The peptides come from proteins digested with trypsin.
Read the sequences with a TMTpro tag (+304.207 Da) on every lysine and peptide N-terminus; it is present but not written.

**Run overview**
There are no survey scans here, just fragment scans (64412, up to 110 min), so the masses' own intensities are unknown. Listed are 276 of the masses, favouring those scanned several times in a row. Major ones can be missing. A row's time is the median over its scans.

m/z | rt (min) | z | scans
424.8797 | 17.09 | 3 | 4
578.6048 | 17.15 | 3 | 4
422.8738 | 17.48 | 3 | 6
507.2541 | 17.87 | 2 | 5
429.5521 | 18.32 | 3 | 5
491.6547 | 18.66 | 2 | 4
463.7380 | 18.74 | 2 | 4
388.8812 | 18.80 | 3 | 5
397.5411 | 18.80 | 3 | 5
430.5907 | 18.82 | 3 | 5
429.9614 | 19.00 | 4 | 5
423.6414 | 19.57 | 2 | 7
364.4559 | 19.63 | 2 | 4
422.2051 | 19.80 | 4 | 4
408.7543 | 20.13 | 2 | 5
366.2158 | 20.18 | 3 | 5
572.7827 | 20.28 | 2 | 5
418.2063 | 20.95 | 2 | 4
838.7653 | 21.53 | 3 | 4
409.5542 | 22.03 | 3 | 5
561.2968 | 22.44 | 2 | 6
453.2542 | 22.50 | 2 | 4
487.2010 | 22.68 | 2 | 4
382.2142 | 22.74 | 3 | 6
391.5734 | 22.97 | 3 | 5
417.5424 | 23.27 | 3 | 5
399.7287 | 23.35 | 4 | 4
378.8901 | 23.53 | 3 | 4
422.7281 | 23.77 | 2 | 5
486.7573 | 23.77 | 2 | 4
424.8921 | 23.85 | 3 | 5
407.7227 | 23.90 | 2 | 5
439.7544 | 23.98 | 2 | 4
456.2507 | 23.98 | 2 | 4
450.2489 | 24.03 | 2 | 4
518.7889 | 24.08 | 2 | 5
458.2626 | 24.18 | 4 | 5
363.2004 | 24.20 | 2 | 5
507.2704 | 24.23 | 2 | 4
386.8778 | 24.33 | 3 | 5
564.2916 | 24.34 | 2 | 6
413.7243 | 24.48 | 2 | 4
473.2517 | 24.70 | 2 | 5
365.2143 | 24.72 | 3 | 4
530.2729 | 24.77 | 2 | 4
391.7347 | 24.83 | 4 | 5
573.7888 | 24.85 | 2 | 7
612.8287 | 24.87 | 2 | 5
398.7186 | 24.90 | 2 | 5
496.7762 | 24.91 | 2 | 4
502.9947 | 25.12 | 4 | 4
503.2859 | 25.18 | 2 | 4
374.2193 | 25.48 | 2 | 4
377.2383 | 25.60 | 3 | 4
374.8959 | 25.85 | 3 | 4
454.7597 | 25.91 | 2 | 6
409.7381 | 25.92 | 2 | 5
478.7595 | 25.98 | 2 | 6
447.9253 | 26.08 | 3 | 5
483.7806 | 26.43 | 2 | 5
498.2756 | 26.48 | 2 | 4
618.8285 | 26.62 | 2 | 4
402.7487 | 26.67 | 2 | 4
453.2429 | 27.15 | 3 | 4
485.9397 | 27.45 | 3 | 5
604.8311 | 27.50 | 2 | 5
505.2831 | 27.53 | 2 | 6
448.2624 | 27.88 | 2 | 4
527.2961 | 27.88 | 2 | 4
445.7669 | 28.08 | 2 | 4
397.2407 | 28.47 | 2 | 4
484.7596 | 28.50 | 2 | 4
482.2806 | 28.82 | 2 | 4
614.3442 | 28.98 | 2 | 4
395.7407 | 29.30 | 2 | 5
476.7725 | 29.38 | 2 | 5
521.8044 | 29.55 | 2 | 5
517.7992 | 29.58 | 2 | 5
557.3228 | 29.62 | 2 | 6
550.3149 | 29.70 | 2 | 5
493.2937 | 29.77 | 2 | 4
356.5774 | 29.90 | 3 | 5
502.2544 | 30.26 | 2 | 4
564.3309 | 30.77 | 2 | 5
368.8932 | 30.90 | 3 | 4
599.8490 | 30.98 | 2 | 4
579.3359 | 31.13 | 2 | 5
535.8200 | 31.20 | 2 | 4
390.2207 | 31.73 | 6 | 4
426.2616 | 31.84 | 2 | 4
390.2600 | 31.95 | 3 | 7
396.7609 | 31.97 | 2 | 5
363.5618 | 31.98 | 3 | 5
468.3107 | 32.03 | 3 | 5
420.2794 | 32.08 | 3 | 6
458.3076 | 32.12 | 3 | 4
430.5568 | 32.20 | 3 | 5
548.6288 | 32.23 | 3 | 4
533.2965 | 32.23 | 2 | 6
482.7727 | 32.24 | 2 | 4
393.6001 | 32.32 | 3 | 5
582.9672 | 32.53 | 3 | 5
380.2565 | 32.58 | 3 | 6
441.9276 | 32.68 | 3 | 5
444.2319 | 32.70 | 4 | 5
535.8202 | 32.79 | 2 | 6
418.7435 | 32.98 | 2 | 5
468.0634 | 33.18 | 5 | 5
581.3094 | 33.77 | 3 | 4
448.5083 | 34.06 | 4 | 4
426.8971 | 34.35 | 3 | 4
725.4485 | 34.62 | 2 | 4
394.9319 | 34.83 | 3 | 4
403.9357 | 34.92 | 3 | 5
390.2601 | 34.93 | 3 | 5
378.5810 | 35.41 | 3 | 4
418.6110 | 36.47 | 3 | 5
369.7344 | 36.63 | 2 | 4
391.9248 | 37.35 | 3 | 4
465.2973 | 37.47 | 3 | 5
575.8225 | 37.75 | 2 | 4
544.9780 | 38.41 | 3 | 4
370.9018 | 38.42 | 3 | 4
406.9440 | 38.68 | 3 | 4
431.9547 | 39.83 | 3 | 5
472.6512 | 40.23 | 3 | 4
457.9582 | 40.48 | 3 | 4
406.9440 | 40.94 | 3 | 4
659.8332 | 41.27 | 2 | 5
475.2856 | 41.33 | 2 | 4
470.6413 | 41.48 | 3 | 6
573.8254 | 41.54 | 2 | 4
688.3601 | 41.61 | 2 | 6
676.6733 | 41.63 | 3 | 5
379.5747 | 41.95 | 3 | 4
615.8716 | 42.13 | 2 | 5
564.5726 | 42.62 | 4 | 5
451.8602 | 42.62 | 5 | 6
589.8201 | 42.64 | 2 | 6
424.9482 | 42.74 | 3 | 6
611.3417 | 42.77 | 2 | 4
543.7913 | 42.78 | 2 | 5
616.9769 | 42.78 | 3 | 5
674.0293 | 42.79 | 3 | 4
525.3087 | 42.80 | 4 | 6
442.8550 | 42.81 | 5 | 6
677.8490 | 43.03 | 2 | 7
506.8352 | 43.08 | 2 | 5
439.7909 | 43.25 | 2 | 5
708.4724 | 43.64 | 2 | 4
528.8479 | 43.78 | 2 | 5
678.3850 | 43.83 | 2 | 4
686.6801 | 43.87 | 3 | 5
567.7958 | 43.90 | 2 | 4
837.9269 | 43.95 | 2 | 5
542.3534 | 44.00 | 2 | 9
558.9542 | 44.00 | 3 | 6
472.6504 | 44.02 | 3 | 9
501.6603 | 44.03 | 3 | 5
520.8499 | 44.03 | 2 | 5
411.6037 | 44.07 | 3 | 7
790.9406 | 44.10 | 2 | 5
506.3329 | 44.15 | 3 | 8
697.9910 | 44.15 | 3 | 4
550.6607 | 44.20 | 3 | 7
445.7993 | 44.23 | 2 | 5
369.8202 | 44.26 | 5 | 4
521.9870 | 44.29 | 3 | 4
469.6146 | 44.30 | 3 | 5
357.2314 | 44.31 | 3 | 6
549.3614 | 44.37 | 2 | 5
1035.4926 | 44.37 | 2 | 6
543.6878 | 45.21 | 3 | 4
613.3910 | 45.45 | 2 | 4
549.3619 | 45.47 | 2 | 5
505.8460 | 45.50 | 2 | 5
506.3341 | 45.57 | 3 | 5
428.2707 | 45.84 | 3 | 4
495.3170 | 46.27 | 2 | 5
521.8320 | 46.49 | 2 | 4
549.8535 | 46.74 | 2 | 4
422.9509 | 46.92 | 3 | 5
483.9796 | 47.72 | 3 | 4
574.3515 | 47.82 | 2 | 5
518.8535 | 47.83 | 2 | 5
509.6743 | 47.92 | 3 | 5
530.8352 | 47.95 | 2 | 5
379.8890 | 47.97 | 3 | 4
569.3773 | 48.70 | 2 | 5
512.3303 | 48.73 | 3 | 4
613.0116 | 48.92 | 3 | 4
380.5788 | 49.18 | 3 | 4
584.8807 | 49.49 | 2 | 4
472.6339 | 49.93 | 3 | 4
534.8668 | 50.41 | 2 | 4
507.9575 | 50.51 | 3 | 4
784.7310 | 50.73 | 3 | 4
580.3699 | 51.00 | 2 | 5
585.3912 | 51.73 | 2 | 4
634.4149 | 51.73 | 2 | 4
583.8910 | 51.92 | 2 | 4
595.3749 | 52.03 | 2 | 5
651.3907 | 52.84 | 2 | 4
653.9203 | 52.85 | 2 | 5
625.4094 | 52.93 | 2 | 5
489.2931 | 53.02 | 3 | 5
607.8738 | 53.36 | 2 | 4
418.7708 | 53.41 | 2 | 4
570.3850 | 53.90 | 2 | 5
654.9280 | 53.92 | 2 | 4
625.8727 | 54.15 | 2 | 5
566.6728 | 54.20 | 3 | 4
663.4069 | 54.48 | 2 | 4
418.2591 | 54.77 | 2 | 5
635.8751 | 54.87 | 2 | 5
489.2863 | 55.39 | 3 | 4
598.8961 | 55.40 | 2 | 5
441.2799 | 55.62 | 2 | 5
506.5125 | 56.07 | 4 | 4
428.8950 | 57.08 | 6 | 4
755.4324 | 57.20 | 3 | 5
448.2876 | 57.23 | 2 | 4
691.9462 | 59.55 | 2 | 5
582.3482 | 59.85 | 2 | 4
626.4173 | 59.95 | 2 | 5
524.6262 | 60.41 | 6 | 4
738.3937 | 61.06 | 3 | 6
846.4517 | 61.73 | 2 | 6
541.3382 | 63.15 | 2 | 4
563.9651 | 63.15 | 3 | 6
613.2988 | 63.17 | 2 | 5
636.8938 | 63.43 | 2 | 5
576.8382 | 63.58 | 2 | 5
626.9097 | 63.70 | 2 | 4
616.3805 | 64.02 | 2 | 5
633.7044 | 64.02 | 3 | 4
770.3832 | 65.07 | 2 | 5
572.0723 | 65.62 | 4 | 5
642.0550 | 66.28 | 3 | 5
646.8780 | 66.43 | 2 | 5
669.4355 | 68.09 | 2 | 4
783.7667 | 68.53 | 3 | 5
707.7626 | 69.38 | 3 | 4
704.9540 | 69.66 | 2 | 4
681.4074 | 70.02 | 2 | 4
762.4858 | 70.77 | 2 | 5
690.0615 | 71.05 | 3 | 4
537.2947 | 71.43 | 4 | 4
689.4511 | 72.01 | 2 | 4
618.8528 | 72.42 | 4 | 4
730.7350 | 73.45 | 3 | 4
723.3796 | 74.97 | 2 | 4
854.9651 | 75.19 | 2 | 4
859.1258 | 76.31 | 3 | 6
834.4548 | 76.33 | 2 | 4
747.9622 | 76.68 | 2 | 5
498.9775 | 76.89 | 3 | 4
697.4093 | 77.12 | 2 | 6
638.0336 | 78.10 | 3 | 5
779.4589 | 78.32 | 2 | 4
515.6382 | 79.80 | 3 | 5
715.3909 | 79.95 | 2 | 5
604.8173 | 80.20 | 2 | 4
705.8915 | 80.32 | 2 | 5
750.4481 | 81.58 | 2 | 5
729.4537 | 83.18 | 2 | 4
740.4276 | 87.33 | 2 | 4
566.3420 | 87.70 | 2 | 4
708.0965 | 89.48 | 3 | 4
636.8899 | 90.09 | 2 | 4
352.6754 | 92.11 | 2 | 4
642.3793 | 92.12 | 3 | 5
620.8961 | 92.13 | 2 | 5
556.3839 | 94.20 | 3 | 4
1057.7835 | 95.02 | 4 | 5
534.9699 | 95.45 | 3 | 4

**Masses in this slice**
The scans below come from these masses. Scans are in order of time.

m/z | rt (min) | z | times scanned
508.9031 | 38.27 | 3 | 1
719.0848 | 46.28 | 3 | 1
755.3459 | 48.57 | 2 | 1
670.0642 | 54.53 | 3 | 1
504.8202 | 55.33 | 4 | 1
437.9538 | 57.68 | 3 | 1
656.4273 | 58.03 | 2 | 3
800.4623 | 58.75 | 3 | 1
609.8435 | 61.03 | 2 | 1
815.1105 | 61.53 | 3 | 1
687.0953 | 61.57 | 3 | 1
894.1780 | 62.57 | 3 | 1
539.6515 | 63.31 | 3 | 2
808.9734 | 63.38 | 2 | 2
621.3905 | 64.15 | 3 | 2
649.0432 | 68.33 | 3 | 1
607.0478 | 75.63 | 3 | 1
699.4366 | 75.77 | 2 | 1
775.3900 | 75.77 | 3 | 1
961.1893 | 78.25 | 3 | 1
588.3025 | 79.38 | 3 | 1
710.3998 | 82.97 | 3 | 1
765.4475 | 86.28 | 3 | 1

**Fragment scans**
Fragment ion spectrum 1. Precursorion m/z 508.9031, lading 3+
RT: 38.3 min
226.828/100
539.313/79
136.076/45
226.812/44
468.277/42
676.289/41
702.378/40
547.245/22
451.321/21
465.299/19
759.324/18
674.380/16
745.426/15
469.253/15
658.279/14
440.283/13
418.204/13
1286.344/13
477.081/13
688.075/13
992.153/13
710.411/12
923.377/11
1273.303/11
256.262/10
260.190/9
Match: YAYM[+15.9949]EENER, high
Fragment matches: y(3) 418.204; y(4) 547.245; y(5) 676.289; b(1) 468.277; b(2) 539.313; b(3) 702.378; y(5)-H2O 658.279; y(6)-CH4SO 759.324; a(1) 440.283; a(3) 674.380; imm. Y 136.076

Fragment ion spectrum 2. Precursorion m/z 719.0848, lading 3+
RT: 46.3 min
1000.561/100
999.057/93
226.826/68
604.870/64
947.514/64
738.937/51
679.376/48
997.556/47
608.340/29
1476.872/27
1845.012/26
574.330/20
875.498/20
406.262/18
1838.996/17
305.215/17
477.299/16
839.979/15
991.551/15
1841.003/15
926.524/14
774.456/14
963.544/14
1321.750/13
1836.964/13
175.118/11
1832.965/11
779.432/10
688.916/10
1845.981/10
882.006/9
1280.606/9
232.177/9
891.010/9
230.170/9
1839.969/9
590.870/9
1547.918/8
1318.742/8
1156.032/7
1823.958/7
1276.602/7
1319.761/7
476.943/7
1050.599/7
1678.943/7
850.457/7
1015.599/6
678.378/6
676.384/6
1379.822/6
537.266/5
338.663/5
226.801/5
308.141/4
Match: TAMAPKPATTTTVTR, high
Fragment matches: y(1) 175.118; y(6) 678.378; y(7) 779.432; y(8) 850.457; y(9) 947.514; y(10) 1379.822; y(11) 1476.872; y(11)²⁺ 738.937; y(12) 1547.918; y(12)²⁺ 774.456; y(13) 1678.943; y(13)²⁺ 839.979; y(14)²⁺ 875.498; b(1) 406.262; b(2) 477.299; b(3) 608.340; b(4) 679.376; b(6)²⁺ 604.870; b(8)²⁺ 688.916; b(12)²⁺ 891.010; b(12)-H2O²⁺ 882.006; tag ion 305.215

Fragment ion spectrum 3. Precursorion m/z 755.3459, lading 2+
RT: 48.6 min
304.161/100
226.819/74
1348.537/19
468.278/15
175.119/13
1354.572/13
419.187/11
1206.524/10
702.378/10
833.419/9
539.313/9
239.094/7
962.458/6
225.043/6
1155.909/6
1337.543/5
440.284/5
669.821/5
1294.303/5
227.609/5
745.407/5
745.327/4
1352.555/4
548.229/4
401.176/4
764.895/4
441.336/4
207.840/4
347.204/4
Against scan 1, the neutral mass is about 15.01 Da lighter. Recurring here: scan 1's b(1), b(2) and b(3).
Match: YAYMEEN[+0.9840]ER, high
Fragment matches: y(1) 175.119; y(2) 304.161; y(3) 419.187; y(4) 548.229; b(1) 468.278; b(2) 539.313; b(3) 702.378; b(4) 833.419; b(5) 962.458; b(7) 1206.524; y(3)-H2O 401.176; a(1) 440.284

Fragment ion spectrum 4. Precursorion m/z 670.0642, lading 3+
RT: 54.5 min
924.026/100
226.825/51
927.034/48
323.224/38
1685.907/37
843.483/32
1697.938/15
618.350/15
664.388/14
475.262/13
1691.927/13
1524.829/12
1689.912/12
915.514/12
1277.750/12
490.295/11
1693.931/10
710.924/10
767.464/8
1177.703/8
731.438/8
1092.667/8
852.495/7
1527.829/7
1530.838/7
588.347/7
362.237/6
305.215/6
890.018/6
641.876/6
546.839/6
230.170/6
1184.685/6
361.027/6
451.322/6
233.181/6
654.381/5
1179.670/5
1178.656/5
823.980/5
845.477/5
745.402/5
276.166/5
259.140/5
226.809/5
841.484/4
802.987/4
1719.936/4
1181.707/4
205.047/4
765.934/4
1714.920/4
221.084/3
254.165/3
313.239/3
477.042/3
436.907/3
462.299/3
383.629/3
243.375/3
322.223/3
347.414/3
Match: unknown

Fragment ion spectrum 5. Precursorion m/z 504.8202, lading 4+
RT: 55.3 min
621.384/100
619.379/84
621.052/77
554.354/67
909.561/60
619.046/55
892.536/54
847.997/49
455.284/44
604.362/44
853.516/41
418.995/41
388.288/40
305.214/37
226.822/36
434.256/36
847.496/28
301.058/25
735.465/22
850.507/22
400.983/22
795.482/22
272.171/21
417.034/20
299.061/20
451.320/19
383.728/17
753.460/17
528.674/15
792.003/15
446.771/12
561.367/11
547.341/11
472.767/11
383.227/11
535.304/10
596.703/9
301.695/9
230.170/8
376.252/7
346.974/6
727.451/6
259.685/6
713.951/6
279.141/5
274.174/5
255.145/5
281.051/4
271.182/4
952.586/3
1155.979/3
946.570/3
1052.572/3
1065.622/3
Match: ELGAKPGITLRPR, high
Fragment matches: y(2) 272.171; y(4)²⁺ 271.182; y(8) 909.561; y(8)²⁺ 455.284; y(11)²⁺ 735.465; y(12)²⁺ 792.003; b(1) 434.256; b(2) 547.341; b(3) 604.362; b(5)²⁺ 554.354; y(2)-NH3 255.145; y(7)-NH3 795.482; y(8)-NH3 892.536; y(8)-NH3²⁺ 446.771; internal-GAK 561.367; tag ion 305.214

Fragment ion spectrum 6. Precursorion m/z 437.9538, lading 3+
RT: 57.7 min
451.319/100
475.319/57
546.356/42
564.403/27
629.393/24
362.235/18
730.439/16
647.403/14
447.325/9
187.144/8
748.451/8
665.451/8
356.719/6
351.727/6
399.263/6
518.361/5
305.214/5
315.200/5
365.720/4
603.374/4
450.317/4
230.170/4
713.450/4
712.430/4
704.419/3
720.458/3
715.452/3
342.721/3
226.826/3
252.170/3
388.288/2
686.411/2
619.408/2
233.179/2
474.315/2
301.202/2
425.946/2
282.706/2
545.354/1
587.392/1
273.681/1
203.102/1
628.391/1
Match: GLATTIK, high
Fragment matches: y(1) 451.319; y(2) 564.403; y(2)²⁺ 282.706; y(3) 665.451; b(1) 362.235; b(2) 475.319; b(3) 546.356; b(4) 647.403; b(5) 748.451; b(4)-H2O 629.393; b(5)-H2O 730.439; a(2) 447.325; a(3) 518.361; a(4) 619.408; a(5) 720.458; internal-TT 203.102; tag ion 305.214

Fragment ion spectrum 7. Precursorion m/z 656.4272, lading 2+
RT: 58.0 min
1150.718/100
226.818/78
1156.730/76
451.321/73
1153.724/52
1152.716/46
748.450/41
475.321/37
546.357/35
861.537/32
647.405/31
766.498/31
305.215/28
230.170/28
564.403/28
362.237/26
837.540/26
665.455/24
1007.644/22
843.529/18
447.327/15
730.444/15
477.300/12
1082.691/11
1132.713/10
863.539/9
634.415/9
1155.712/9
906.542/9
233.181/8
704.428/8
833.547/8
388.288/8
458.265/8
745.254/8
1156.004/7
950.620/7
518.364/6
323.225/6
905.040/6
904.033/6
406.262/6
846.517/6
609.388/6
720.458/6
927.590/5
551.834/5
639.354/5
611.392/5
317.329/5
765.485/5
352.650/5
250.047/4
The same neutral mass as scan 6, at another charge and at about the same time. Recurring here: scan 6's b(1), b(2), b(3), b(4), b(5), y(1), y(2) and y(3).
Match: GLATTIK, high
Fragment matches: y(1) 451.321; y(2) 564.403; y(3) 665.455; y(4) 766.498; y(5) 837.540; y(6) 950.620; b(1) 362.237; b(2) 475.321; b(3) 546.357; b(4) 647.405; b(5) 748.450; b(6) 861.537; b(5)-H2O 730.444; b(6)-H2O 843.529; a(2) 447.327; a(3) 518.364; a(5) 720.458; a(6) 833.547; tag ion 305.215

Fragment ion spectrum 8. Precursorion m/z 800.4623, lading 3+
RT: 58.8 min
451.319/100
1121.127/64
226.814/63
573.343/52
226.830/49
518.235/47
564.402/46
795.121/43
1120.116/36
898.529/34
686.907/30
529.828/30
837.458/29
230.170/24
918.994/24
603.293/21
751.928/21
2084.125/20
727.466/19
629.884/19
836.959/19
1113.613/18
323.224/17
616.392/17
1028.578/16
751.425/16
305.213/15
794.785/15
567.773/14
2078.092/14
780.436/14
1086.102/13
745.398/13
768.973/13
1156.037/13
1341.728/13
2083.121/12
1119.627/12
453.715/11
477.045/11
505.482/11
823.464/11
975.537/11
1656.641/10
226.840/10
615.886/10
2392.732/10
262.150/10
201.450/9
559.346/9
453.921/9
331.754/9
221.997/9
Match: GKTYSINEGNYIK, high
Fragment matches: y(1) 451.319; y(2) 564.402; y(3) 727.466; y(5) 898.529; y(9) 1341.728; b(4)²⁺ 529.828; b(5)²⁺ 573.343; b(6)²⁺ 629.884; b(7)²⁺ 686.907; b(8)²⁺ 751.425; b(10)²⁺ 836.959; prec-NH3³⁺ 794.785; tag ion 305.213; b(8)²⁺+i 751.928; b(10)²⁺+i 837.458

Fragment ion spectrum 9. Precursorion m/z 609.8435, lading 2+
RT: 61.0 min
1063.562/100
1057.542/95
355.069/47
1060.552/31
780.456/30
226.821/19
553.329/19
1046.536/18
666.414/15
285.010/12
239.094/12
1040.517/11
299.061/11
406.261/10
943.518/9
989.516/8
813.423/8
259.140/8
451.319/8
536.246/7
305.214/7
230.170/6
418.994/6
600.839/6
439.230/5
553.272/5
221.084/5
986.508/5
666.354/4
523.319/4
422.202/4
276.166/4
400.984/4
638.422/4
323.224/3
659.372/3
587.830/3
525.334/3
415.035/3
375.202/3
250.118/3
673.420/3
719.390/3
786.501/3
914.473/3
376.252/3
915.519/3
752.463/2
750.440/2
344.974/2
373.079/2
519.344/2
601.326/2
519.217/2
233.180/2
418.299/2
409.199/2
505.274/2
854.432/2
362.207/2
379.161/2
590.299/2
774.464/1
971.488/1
Match: TFLNYTR, high
Fragment matches: y(2) 276.166; y(3) 439.230; y(4) 553.272; y(5) 666.354; y(6) 813.423; b(1) 406.261; b(2) 553.329; b(3) 666.414; b(4) 780.456; b(5) 943.518; y(2)-NH3 259.140; y(3)-NH3 422.202; y(4)-NH3 536.246; a(2) 525.334; a(3) 638.422; a(4) 752.463; a(5) 915.519; prec-H2O²⁺ 600.839; prec-NH3²⁺ 601.326; internal-FLN 375.202; internal-NYT 379.161; tag ion 305.214

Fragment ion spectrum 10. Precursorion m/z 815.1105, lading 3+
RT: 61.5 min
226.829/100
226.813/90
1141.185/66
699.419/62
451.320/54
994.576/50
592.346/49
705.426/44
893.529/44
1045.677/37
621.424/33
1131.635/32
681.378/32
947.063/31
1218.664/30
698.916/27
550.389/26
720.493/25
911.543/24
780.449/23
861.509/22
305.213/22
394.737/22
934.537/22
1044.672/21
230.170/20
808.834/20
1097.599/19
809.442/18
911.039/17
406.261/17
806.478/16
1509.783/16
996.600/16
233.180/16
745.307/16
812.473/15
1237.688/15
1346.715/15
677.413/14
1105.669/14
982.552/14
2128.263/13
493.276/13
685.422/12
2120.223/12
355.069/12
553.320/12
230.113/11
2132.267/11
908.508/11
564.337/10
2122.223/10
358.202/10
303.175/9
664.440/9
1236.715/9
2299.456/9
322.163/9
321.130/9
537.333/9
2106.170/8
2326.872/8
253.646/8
Match: MGVITQYQSHTLVQHIQR, high
Fragment matches: y(2) 303.175; y(4) 553.320; y(5) 681.378; y(6) 780.449; y(7) 893.529; y(8) 994.576; y(9) 1131.635; y(10) 1218.664; y(11) 1346.715; y(12) 1509.783; b(2) 493.276; b(3) 592.346; b(4) 705.426; b(5) 806.478; b(6) 934.537; b(7) 1097.599; prec-NH3³⁺ 809.442; tag ion 305.213
Probably mixed in: TGTLTEGKPQVVAVK/3 at m/z 814.17, with y(1) 451.320; y(2) 550.389; y(3) 621.424; b(4) 677.413; y(4) 720.493; y(7) 1044.672

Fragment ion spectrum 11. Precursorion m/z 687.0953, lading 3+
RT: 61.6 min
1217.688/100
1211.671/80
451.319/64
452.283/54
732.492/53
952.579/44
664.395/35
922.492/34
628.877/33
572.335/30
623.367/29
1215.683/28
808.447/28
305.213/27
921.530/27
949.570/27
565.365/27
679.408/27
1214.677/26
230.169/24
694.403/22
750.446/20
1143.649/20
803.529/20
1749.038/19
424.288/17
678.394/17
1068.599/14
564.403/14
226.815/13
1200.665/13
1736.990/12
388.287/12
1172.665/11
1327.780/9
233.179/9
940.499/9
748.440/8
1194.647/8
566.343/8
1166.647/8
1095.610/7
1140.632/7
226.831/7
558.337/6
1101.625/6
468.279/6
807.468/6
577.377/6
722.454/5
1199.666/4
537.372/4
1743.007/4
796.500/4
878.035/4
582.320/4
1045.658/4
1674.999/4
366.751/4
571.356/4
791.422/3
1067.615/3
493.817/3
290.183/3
Match: YNKEIAPALK, high
Fragment matches: y(1) 451.319; y(2) 564.403; y(4) 732.492; y(4)²⁺ 366.751; y(5) 803.529; y(7) 1045.658; y(9)²⁺ 796.500; b(1) 468.279; b(2) 582.320; b(4)²⁺ 572.335; b(5)²⁺ 628.877; b(6) 1327.780; b(6)²⁺ 664.395; b(8)²⁺ 748.440; tag ion 305.213
Probably mixed in: FLNAGDK/2 at m/z 686.91, with b(2) 565.365; y(2) 566.343; y(3) 623.367; b(3) 679.408; y(4) 694.403; b(4) 750.446; b(5) 807.468; y(5) 808.447; y(6) 921.530; b(6) 922.492

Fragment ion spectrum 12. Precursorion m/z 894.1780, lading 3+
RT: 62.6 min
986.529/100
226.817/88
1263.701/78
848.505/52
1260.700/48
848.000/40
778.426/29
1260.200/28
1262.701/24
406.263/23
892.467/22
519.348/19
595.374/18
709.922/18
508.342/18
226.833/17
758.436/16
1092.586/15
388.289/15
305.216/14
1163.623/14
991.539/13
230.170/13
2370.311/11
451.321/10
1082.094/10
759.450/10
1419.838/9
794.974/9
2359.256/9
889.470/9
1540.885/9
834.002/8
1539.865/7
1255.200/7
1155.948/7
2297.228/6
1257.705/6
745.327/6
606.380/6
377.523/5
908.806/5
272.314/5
Match: TISGDNVTAVKPMYSGK, high
Fragment matches: y(1) 451.321; y(2) 508.342; y(3) 595.374; y(4) 758.436; y(5) 889.470; y(6) 986.529; y(7)²⁺ 709.922; y(8)²⁺ 759.450; y(9)²⁺ 794.974; b(1) 406.263; b(2) 519.348; b(3) 606.380; b(5) 778.426; b(6) 892.467; b(7) 991.539; b(8) 1092.586; b(9) 1163.623; b(10) 1262.701; b(11)²⁺ 848.000; tag ion 305.216; b(11)²⁺+i 848.505

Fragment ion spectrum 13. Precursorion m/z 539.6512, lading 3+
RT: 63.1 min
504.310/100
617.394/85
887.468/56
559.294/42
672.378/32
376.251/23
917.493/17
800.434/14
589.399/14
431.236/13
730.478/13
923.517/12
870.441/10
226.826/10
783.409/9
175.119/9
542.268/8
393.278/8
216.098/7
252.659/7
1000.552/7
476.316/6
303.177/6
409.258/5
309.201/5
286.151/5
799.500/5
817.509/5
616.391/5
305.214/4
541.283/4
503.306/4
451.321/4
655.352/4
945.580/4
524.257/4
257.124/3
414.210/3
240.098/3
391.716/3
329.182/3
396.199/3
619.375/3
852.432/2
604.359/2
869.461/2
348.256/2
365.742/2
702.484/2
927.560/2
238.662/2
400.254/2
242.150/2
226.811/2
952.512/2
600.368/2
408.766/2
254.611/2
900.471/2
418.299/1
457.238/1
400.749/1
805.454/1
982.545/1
Match: AQLLSQIQQQR, high
Fragment matches: y(1) 175.119; y(2) 303.177; y(3) 431.236; y(4) 559.294; y(5) 672.378; y(6) 800.434; y(7) 887.468; y(8) 1000.552; b(1) 376.251; b(2) 504.310; b(3) 617.394; b(4) 730.478; b(5) 817.509; y(2)-NH3 286.151; y(3)-NH3 414.210; y(4)-H2O 541.283; y(4)-NH3 542.268; y(5)-NH3 655.352; y(6)-NH3 783.409; y(7)-H2O 869.461; y(7)-NH3 870.441; y(8)-H2O 982.545; b(3)-NH3 600.368; b(5)-H2O 799.500; b(6)-H2O 927.560; a(1) 348.256; a(2) 476.316; a(3) 589.399; a(4) 702.484; internal-SQ 216.098; internal-QL 242.150; internal-QQ 257.124; internal-LSQ 329.182; internal-SQIQ 457.238; tag ion 305.214

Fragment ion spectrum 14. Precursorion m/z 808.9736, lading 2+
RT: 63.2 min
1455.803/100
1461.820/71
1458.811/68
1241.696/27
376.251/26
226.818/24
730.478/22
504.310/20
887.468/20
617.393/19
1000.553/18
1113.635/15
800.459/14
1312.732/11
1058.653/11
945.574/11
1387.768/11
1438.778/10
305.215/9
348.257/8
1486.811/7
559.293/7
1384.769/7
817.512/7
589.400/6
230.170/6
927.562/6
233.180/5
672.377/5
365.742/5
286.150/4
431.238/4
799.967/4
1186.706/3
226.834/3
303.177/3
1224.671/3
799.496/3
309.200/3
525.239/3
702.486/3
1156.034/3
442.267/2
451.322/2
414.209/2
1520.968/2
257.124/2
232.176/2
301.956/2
Same neutral mass as scan 13, at another charge and at about the same time. Recurring here: that scan's b(4), b(5), y(2), y(3), y(4), y(5), y(7) and y(8).
Match: AQLLSQIQQQR, high
Fragment matches: y(2) 303.177; y(3) 431.238; y(4) 559.293; y(5) 672.377; y(7) 887.468; y(8) 1000.553; y(9) 1113.635; y(10) 1241.696; b(1) 376.251; b(2) 504.310; b(3) 617.393; b(4) 730.478; b(5) 817.512; b(6) 945.574; b(7) 1058.653; b(8) 1186.706; y(2)-NH3 286.150; y(3)-NH3 414.209; y(10)-NH3 1224.671; b(5)-H2O 799.496; b(6)-H2O 927.562; a(1) 348.257; a(3) 589.400; a(4) 702.486; prec-H2O²⁺ 799.967; prec-NH3²⁺ 800.459; internal-QQ 257.124; internal-QLLS 442.267; tag ion 305.215

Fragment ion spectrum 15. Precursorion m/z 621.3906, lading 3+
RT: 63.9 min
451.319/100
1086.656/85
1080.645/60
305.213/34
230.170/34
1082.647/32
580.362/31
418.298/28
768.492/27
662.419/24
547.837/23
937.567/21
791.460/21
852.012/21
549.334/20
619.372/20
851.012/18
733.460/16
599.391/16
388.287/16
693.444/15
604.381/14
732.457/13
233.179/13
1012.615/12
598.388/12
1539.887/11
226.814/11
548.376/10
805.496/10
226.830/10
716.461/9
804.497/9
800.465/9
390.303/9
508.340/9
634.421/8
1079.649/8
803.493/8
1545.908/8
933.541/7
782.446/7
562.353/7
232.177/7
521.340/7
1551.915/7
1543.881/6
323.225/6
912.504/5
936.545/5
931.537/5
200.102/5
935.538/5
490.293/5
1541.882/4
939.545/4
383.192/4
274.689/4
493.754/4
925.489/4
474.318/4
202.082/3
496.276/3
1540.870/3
Match: no peptide assigned

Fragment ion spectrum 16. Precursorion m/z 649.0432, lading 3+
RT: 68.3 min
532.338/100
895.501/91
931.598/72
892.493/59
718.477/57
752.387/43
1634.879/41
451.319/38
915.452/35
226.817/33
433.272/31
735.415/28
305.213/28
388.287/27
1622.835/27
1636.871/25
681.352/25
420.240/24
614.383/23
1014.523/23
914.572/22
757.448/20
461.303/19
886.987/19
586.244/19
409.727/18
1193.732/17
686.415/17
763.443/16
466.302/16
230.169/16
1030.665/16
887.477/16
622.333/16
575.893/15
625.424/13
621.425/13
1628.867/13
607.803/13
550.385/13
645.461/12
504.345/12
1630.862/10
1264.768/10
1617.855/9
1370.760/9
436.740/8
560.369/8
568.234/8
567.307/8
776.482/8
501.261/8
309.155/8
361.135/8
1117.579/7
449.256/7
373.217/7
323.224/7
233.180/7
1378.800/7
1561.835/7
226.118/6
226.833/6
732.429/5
Match: DFNAYVPNLKR, high
Fragment matches: y(5) 931.598; y(5)²⁺ 466.302; y(6) 1030.665; y(7) 1193.732; y(8) 1264.768; y(9) 1378.800; y(10)²⁺ 763.443; b(1) 420.240; b(2) 567.307; b(3) 681.352; b(4) 752.387; b(5) 915.452; b(6) 1014.523; y(5)-NH3 914.572; tag ion 305.213

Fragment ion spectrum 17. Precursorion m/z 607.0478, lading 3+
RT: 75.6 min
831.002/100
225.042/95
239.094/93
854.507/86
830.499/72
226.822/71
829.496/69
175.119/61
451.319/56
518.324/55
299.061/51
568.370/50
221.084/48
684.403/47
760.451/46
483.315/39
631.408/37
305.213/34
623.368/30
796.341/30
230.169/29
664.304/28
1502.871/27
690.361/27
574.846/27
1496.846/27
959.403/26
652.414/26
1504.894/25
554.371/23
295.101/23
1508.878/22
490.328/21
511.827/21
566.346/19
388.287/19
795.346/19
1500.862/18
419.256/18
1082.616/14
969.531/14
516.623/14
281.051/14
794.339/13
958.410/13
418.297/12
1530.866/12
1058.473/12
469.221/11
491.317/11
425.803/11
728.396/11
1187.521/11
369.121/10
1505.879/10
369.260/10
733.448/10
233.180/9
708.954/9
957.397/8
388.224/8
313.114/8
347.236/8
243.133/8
Match: KIDGIPALLDR, high
Fragment matches: y(1) 175.119; y(6) 684.403; y(8) 854.507; y(9) 969.531; y(10) 1082.616; b(1)²⁺ 369.260; b(2)²⁺ 425.803; b(3)²⁺ 483.315; b(4)²⁺ 511.827; b(5)²⁺ 568.370; b(7)²⁺ 652.414; b(8)²⁺ 708.954; tag ion 305.213
Probably mixed in: GGVLEVYMGHYMR/3 at m/z 605.98, with b(2) 419.256; y(3) 469.221; b(3) 518.324; b(4) 631.408; b(5) 760.451; y(6) 794.339

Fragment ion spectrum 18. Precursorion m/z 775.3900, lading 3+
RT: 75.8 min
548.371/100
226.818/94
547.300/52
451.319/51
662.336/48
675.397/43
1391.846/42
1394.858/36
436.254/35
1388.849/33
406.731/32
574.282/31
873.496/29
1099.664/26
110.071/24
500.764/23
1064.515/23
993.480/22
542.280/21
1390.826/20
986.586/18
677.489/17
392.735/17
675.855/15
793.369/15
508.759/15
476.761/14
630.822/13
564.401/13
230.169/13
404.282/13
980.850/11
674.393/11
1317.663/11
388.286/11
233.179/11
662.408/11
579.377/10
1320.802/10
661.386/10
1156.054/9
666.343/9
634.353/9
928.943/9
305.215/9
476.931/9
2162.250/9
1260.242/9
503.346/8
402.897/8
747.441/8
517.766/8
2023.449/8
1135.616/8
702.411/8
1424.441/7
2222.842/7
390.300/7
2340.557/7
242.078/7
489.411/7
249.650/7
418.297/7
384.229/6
Match: VVGDHMGM[+15.9949]LATVMN[+0.9840]GLAMR, medium or VVGDHM[+15.9949]GMLATVMN[+0.9840]GLAMR, very low
The peaks do not settle the modification site.
Fragment matches (first sequence): y(5) 547.300; y(6) 662.336; y(7) 793.369; y(9) 993.480; y(10) 1064.515; b(1) 404.282; b(2) 503.346; b(4) 675.397; b(5)²⁺ 406.731; b(7)²⁺ 500.764; b(8)²⁺ 574.282; b(9)²⁺ 630.822; b(10)²⁺ 666.343; y(13)-CH4SO 1317.663; imm. H 110.071; tag ion 305.215

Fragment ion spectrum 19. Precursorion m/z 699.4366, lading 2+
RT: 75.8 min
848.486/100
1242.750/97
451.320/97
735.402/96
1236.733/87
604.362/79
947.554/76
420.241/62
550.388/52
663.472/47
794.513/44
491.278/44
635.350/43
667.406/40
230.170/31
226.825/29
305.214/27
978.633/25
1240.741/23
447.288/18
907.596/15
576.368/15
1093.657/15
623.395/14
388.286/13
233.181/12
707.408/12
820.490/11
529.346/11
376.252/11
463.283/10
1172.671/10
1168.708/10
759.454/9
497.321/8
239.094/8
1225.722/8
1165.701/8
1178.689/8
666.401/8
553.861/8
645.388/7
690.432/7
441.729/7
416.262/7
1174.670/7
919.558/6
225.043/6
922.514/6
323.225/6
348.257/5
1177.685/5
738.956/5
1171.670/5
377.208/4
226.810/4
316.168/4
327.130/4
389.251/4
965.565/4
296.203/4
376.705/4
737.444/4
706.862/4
Match: DALMLVK, high
Fragment matches: y(1) 451.320; y(2) 550.388; y(3) 663.472; y(4) 794.513; y(5) 907.596; y(6) 978.633; b(1) 420.241; b(2) 491.278; b(3) 604.362; b(4) 735.402; b(5) 848.486; b(6) 947.554; y(4)-NH3²⁺ 389.251; a(2) 463.283; a(3) 576.368; a(4) 707.408; a(5) 820.490; a(6) 919.558; prec-H2O²⁺ 690.432; internal-ALM 316.168; tag ion 305.214

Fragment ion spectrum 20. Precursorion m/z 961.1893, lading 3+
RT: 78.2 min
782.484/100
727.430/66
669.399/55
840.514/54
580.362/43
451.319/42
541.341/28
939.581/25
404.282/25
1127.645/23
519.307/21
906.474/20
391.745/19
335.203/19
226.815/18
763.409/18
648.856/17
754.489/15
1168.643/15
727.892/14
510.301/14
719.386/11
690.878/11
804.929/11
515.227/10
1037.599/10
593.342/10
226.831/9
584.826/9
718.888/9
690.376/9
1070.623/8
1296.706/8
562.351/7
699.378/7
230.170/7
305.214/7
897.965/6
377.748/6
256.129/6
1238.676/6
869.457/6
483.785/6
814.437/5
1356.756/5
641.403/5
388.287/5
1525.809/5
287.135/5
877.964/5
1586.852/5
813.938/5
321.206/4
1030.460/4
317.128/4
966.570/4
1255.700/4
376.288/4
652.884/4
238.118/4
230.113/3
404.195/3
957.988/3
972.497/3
Match: VHQIPSAMQTGATQGMVLFEK, high
Fragment matches: y(1) 451.319; y(2) 580.362; y(3) 727.430; y(4) 840.514; y(5) 939.581; y(6) 1070.623; y(7) 1127.645; y(8) 1255.700; y(9) 1356.756; b(1) 404.282; b(2) 541.341; b(3) 669.399; b(3)²⁺ 335.203; b(4) 782.484; b(4)²⁺ 391.745; b(6) 966.570; b(6)²⁺ 483.785; b(7) 1037.599; b(7)²⁺ 519.307; b(8) 1168.643; b(8)²⁺ 584.826; b(9) 1296.706; b(9)²⁺ 648.856; b(10)²⁺ 699.378; b(11)²⁺ 727.892; b(12) 1525.809; b(12)²⁺ 763.409; b(13)²⁺ 813.938; b(14)²⁺ 877.964; b(15)²⁺ 906.474; y(2)-H2O 562.351; y(8)-NH3 1238.676; b(7)-H2O²⁺ 510.301; b(10)-H2O²⁺ 690.376; b(11)-H2O²⁺ 718.888; b(13)-H2O²⁺ 804.929; b(15)-NH3²⁺ 897.965; a(1) 376.288; a(3) 641.403; a(4) 754.489; internal-QT 230.113; internal-PSA-H2O 238.118; internal-PSA 256.129; internal-QTG 287.135; internal-QGM 317.128; internal-PSAMQ 515.227; tag ion 305.214; b(10)-H2O²⁺+i 690.878; b(11)-H2O²⁺+i 719.386; b(13)²⁺+i 814.437

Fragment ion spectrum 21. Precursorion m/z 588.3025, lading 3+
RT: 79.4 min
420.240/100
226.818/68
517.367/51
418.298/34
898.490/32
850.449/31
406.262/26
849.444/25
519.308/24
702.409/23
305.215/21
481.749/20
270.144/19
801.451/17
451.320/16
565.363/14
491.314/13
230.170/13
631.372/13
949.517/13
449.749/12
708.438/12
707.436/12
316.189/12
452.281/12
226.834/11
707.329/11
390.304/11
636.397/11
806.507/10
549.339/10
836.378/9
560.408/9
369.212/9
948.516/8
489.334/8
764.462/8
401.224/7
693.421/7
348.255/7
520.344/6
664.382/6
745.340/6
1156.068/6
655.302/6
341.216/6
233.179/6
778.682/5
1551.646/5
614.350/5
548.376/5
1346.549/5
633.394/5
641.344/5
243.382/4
Match: FLQAYEGNMMVR, fairly high
Fragment matches: y(6) 707.329; y(7) 836.378; b(1) 452.281; b(2) 565.363; b(3) 693.421; b(4) 764.462; tag ion 305.215

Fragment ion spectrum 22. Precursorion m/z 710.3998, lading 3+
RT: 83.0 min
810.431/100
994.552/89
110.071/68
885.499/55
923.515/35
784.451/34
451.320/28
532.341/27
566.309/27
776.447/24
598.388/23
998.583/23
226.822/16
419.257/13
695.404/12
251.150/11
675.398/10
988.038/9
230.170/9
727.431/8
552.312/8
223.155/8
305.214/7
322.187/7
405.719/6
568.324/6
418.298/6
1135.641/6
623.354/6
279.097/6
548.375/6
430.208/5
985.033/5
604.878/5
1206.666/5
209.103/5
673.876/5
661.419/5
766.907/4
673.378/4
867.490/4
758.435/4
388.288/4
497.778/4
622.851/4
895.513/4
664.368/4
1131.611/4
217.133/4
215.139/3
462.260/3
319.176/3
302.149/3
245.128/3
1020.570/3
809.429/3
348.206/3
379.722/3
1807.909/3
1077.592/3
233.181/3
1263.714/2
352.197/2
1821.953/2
Match: NIYDIAHLTGEFK, high
Fragment matches: y(1) 451.320; y(2) 598.388; y(3) 727.431; y(4) 784.451; y(5) 885.499; y(6) 998.583; y(7) 1135.641; y(7)²⁺ 568.324; b(1) 419.257; b(2) 532.341; b(3) 695.404; b(4) 810.431; b(5) 923.515; b(6) 994.552; b(7) 1131.611; b(7)²⁺ 566.309; b(8)²⁺ 622.851; b(9)²⁺ 673.378; y(5)-H2O 867.490; b(9)-H2O²⁺ 664.368; internal-AH 209.103; internal-LT 215.139; internal-HL-CO 223.155; internal-HL 251.150; internal-YD 279.097; internal-IAH 322.187; internal-HLT 352.197; imm. H 110.071; tag ion 305.214; b(8)²⁺+i 623.354; b(9)²⁺+i 673.876

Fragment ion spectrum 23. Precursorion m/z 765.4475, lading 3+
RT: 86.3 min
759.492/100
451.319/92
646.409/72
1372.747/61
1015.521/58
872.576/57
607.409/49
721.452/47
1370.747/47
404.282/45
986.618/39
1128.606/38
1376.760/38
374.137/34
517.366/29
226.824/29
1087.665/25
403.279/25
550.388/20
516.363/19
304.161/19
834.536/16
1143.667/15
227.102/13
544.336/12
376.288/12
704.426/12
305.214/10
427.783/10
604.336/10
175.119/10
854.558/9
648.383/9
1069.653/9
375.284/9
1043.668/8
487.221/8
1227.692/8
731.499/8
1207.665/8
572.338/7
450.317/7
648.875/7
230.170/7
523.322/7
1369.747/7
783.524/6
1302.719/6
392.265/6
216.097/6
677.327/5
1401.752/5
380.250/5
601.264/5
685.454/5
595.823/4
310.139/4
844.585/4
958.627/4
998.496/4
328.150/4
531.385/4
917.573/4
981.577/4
Match: VLELINTPEM[+15.9949]LNGVK, high
Fragment matches: y(1) 451.319; y(2) 550.388; y(3) 607.409; y(4) 721.452; y(5) 834.536; y(6) 981.577; y(8) 1207.665; y(8)²⁺ 604.336; b(1) 404.282; b(2) 517.366; b(3) 646.409; b(4) 759.492; b(5) 872.576; b(6) 986.618; b(7) 1087.665; y(4)-NH3 704.426; y(6)-CH4SO 917.573; y(8)-CH4SO 1143.667; y(8)-CH4SO²⁺ 572.338; y(8)-NH3²⁺ 595.823; b(5)-H2O 854.558; b(7)-H2O 1069.653; a(1) 376.288; a(4) 731.499; a(5) 844.585; a(6) 958.627; internal-NT 216.097; internal-PE 227.102; internal-TPE-H2O 310.139; internal-TPE 328.150; internal-PEM[+15.9949] 374.137; internal-PEM[+15.9949]L 487.221; internal-PEM[+15.9949]LN 601.264; tag ion 305.214
Probably mixed in: VLPAVAMLEER/2 at m/z 766.44, with y(1) 175.119; y(2) 304.161; y(5) 677.327; b(4) 685.454; y(9) 1015.521; y(10) 1128.606

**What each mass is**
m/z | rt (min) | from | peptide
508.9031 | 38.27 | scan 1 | YAYM[+15.9949]EENER
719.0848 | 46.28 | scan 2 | TAMAPKPATTTTVTR
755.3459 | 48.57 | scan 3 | YAYMEEN[+0.9840]ER
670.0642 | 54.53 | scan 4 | unknown
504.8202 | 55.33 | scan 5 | ELGAKPGITLRPR
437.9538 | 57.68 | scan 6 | GLATTIK
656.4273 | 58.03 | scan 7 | GLATTIK
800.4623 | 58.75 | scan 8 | GKTYSINEGNYIK
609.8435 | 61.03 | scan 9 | TFLNYTR
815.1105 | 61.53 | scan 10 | MGVITQYQSHTLVQHIQR
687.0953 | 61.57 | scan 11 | YNKEIAPALK
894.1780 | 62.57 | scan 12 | TISGDNVTAVKPMYSGK
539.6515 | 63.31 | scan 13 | AQLLSQIQQQR
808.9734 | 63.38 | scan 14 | AQLLSQIQQQR
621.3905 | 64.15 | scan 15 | unknown
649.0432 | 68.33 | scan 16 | DFNAYVPNLKR
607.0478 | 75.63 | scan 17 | KIDGIPALLDR
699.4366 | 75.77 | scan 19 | DALMLVK
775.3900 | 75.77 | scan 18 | VVGDHMGM[+15.9949]LATVMN[+0.9840]GLAMR (site uncertain)
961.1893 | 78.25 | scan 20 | VHQIPSAMQTGATQGMVLFEK
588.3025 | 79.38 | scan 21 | FLQAYEGNMMVR
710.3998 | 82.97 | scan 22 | NIYDIAHLTGEFK
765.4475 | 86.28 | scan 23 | VLELINTPEM[+15.9949]LNGVK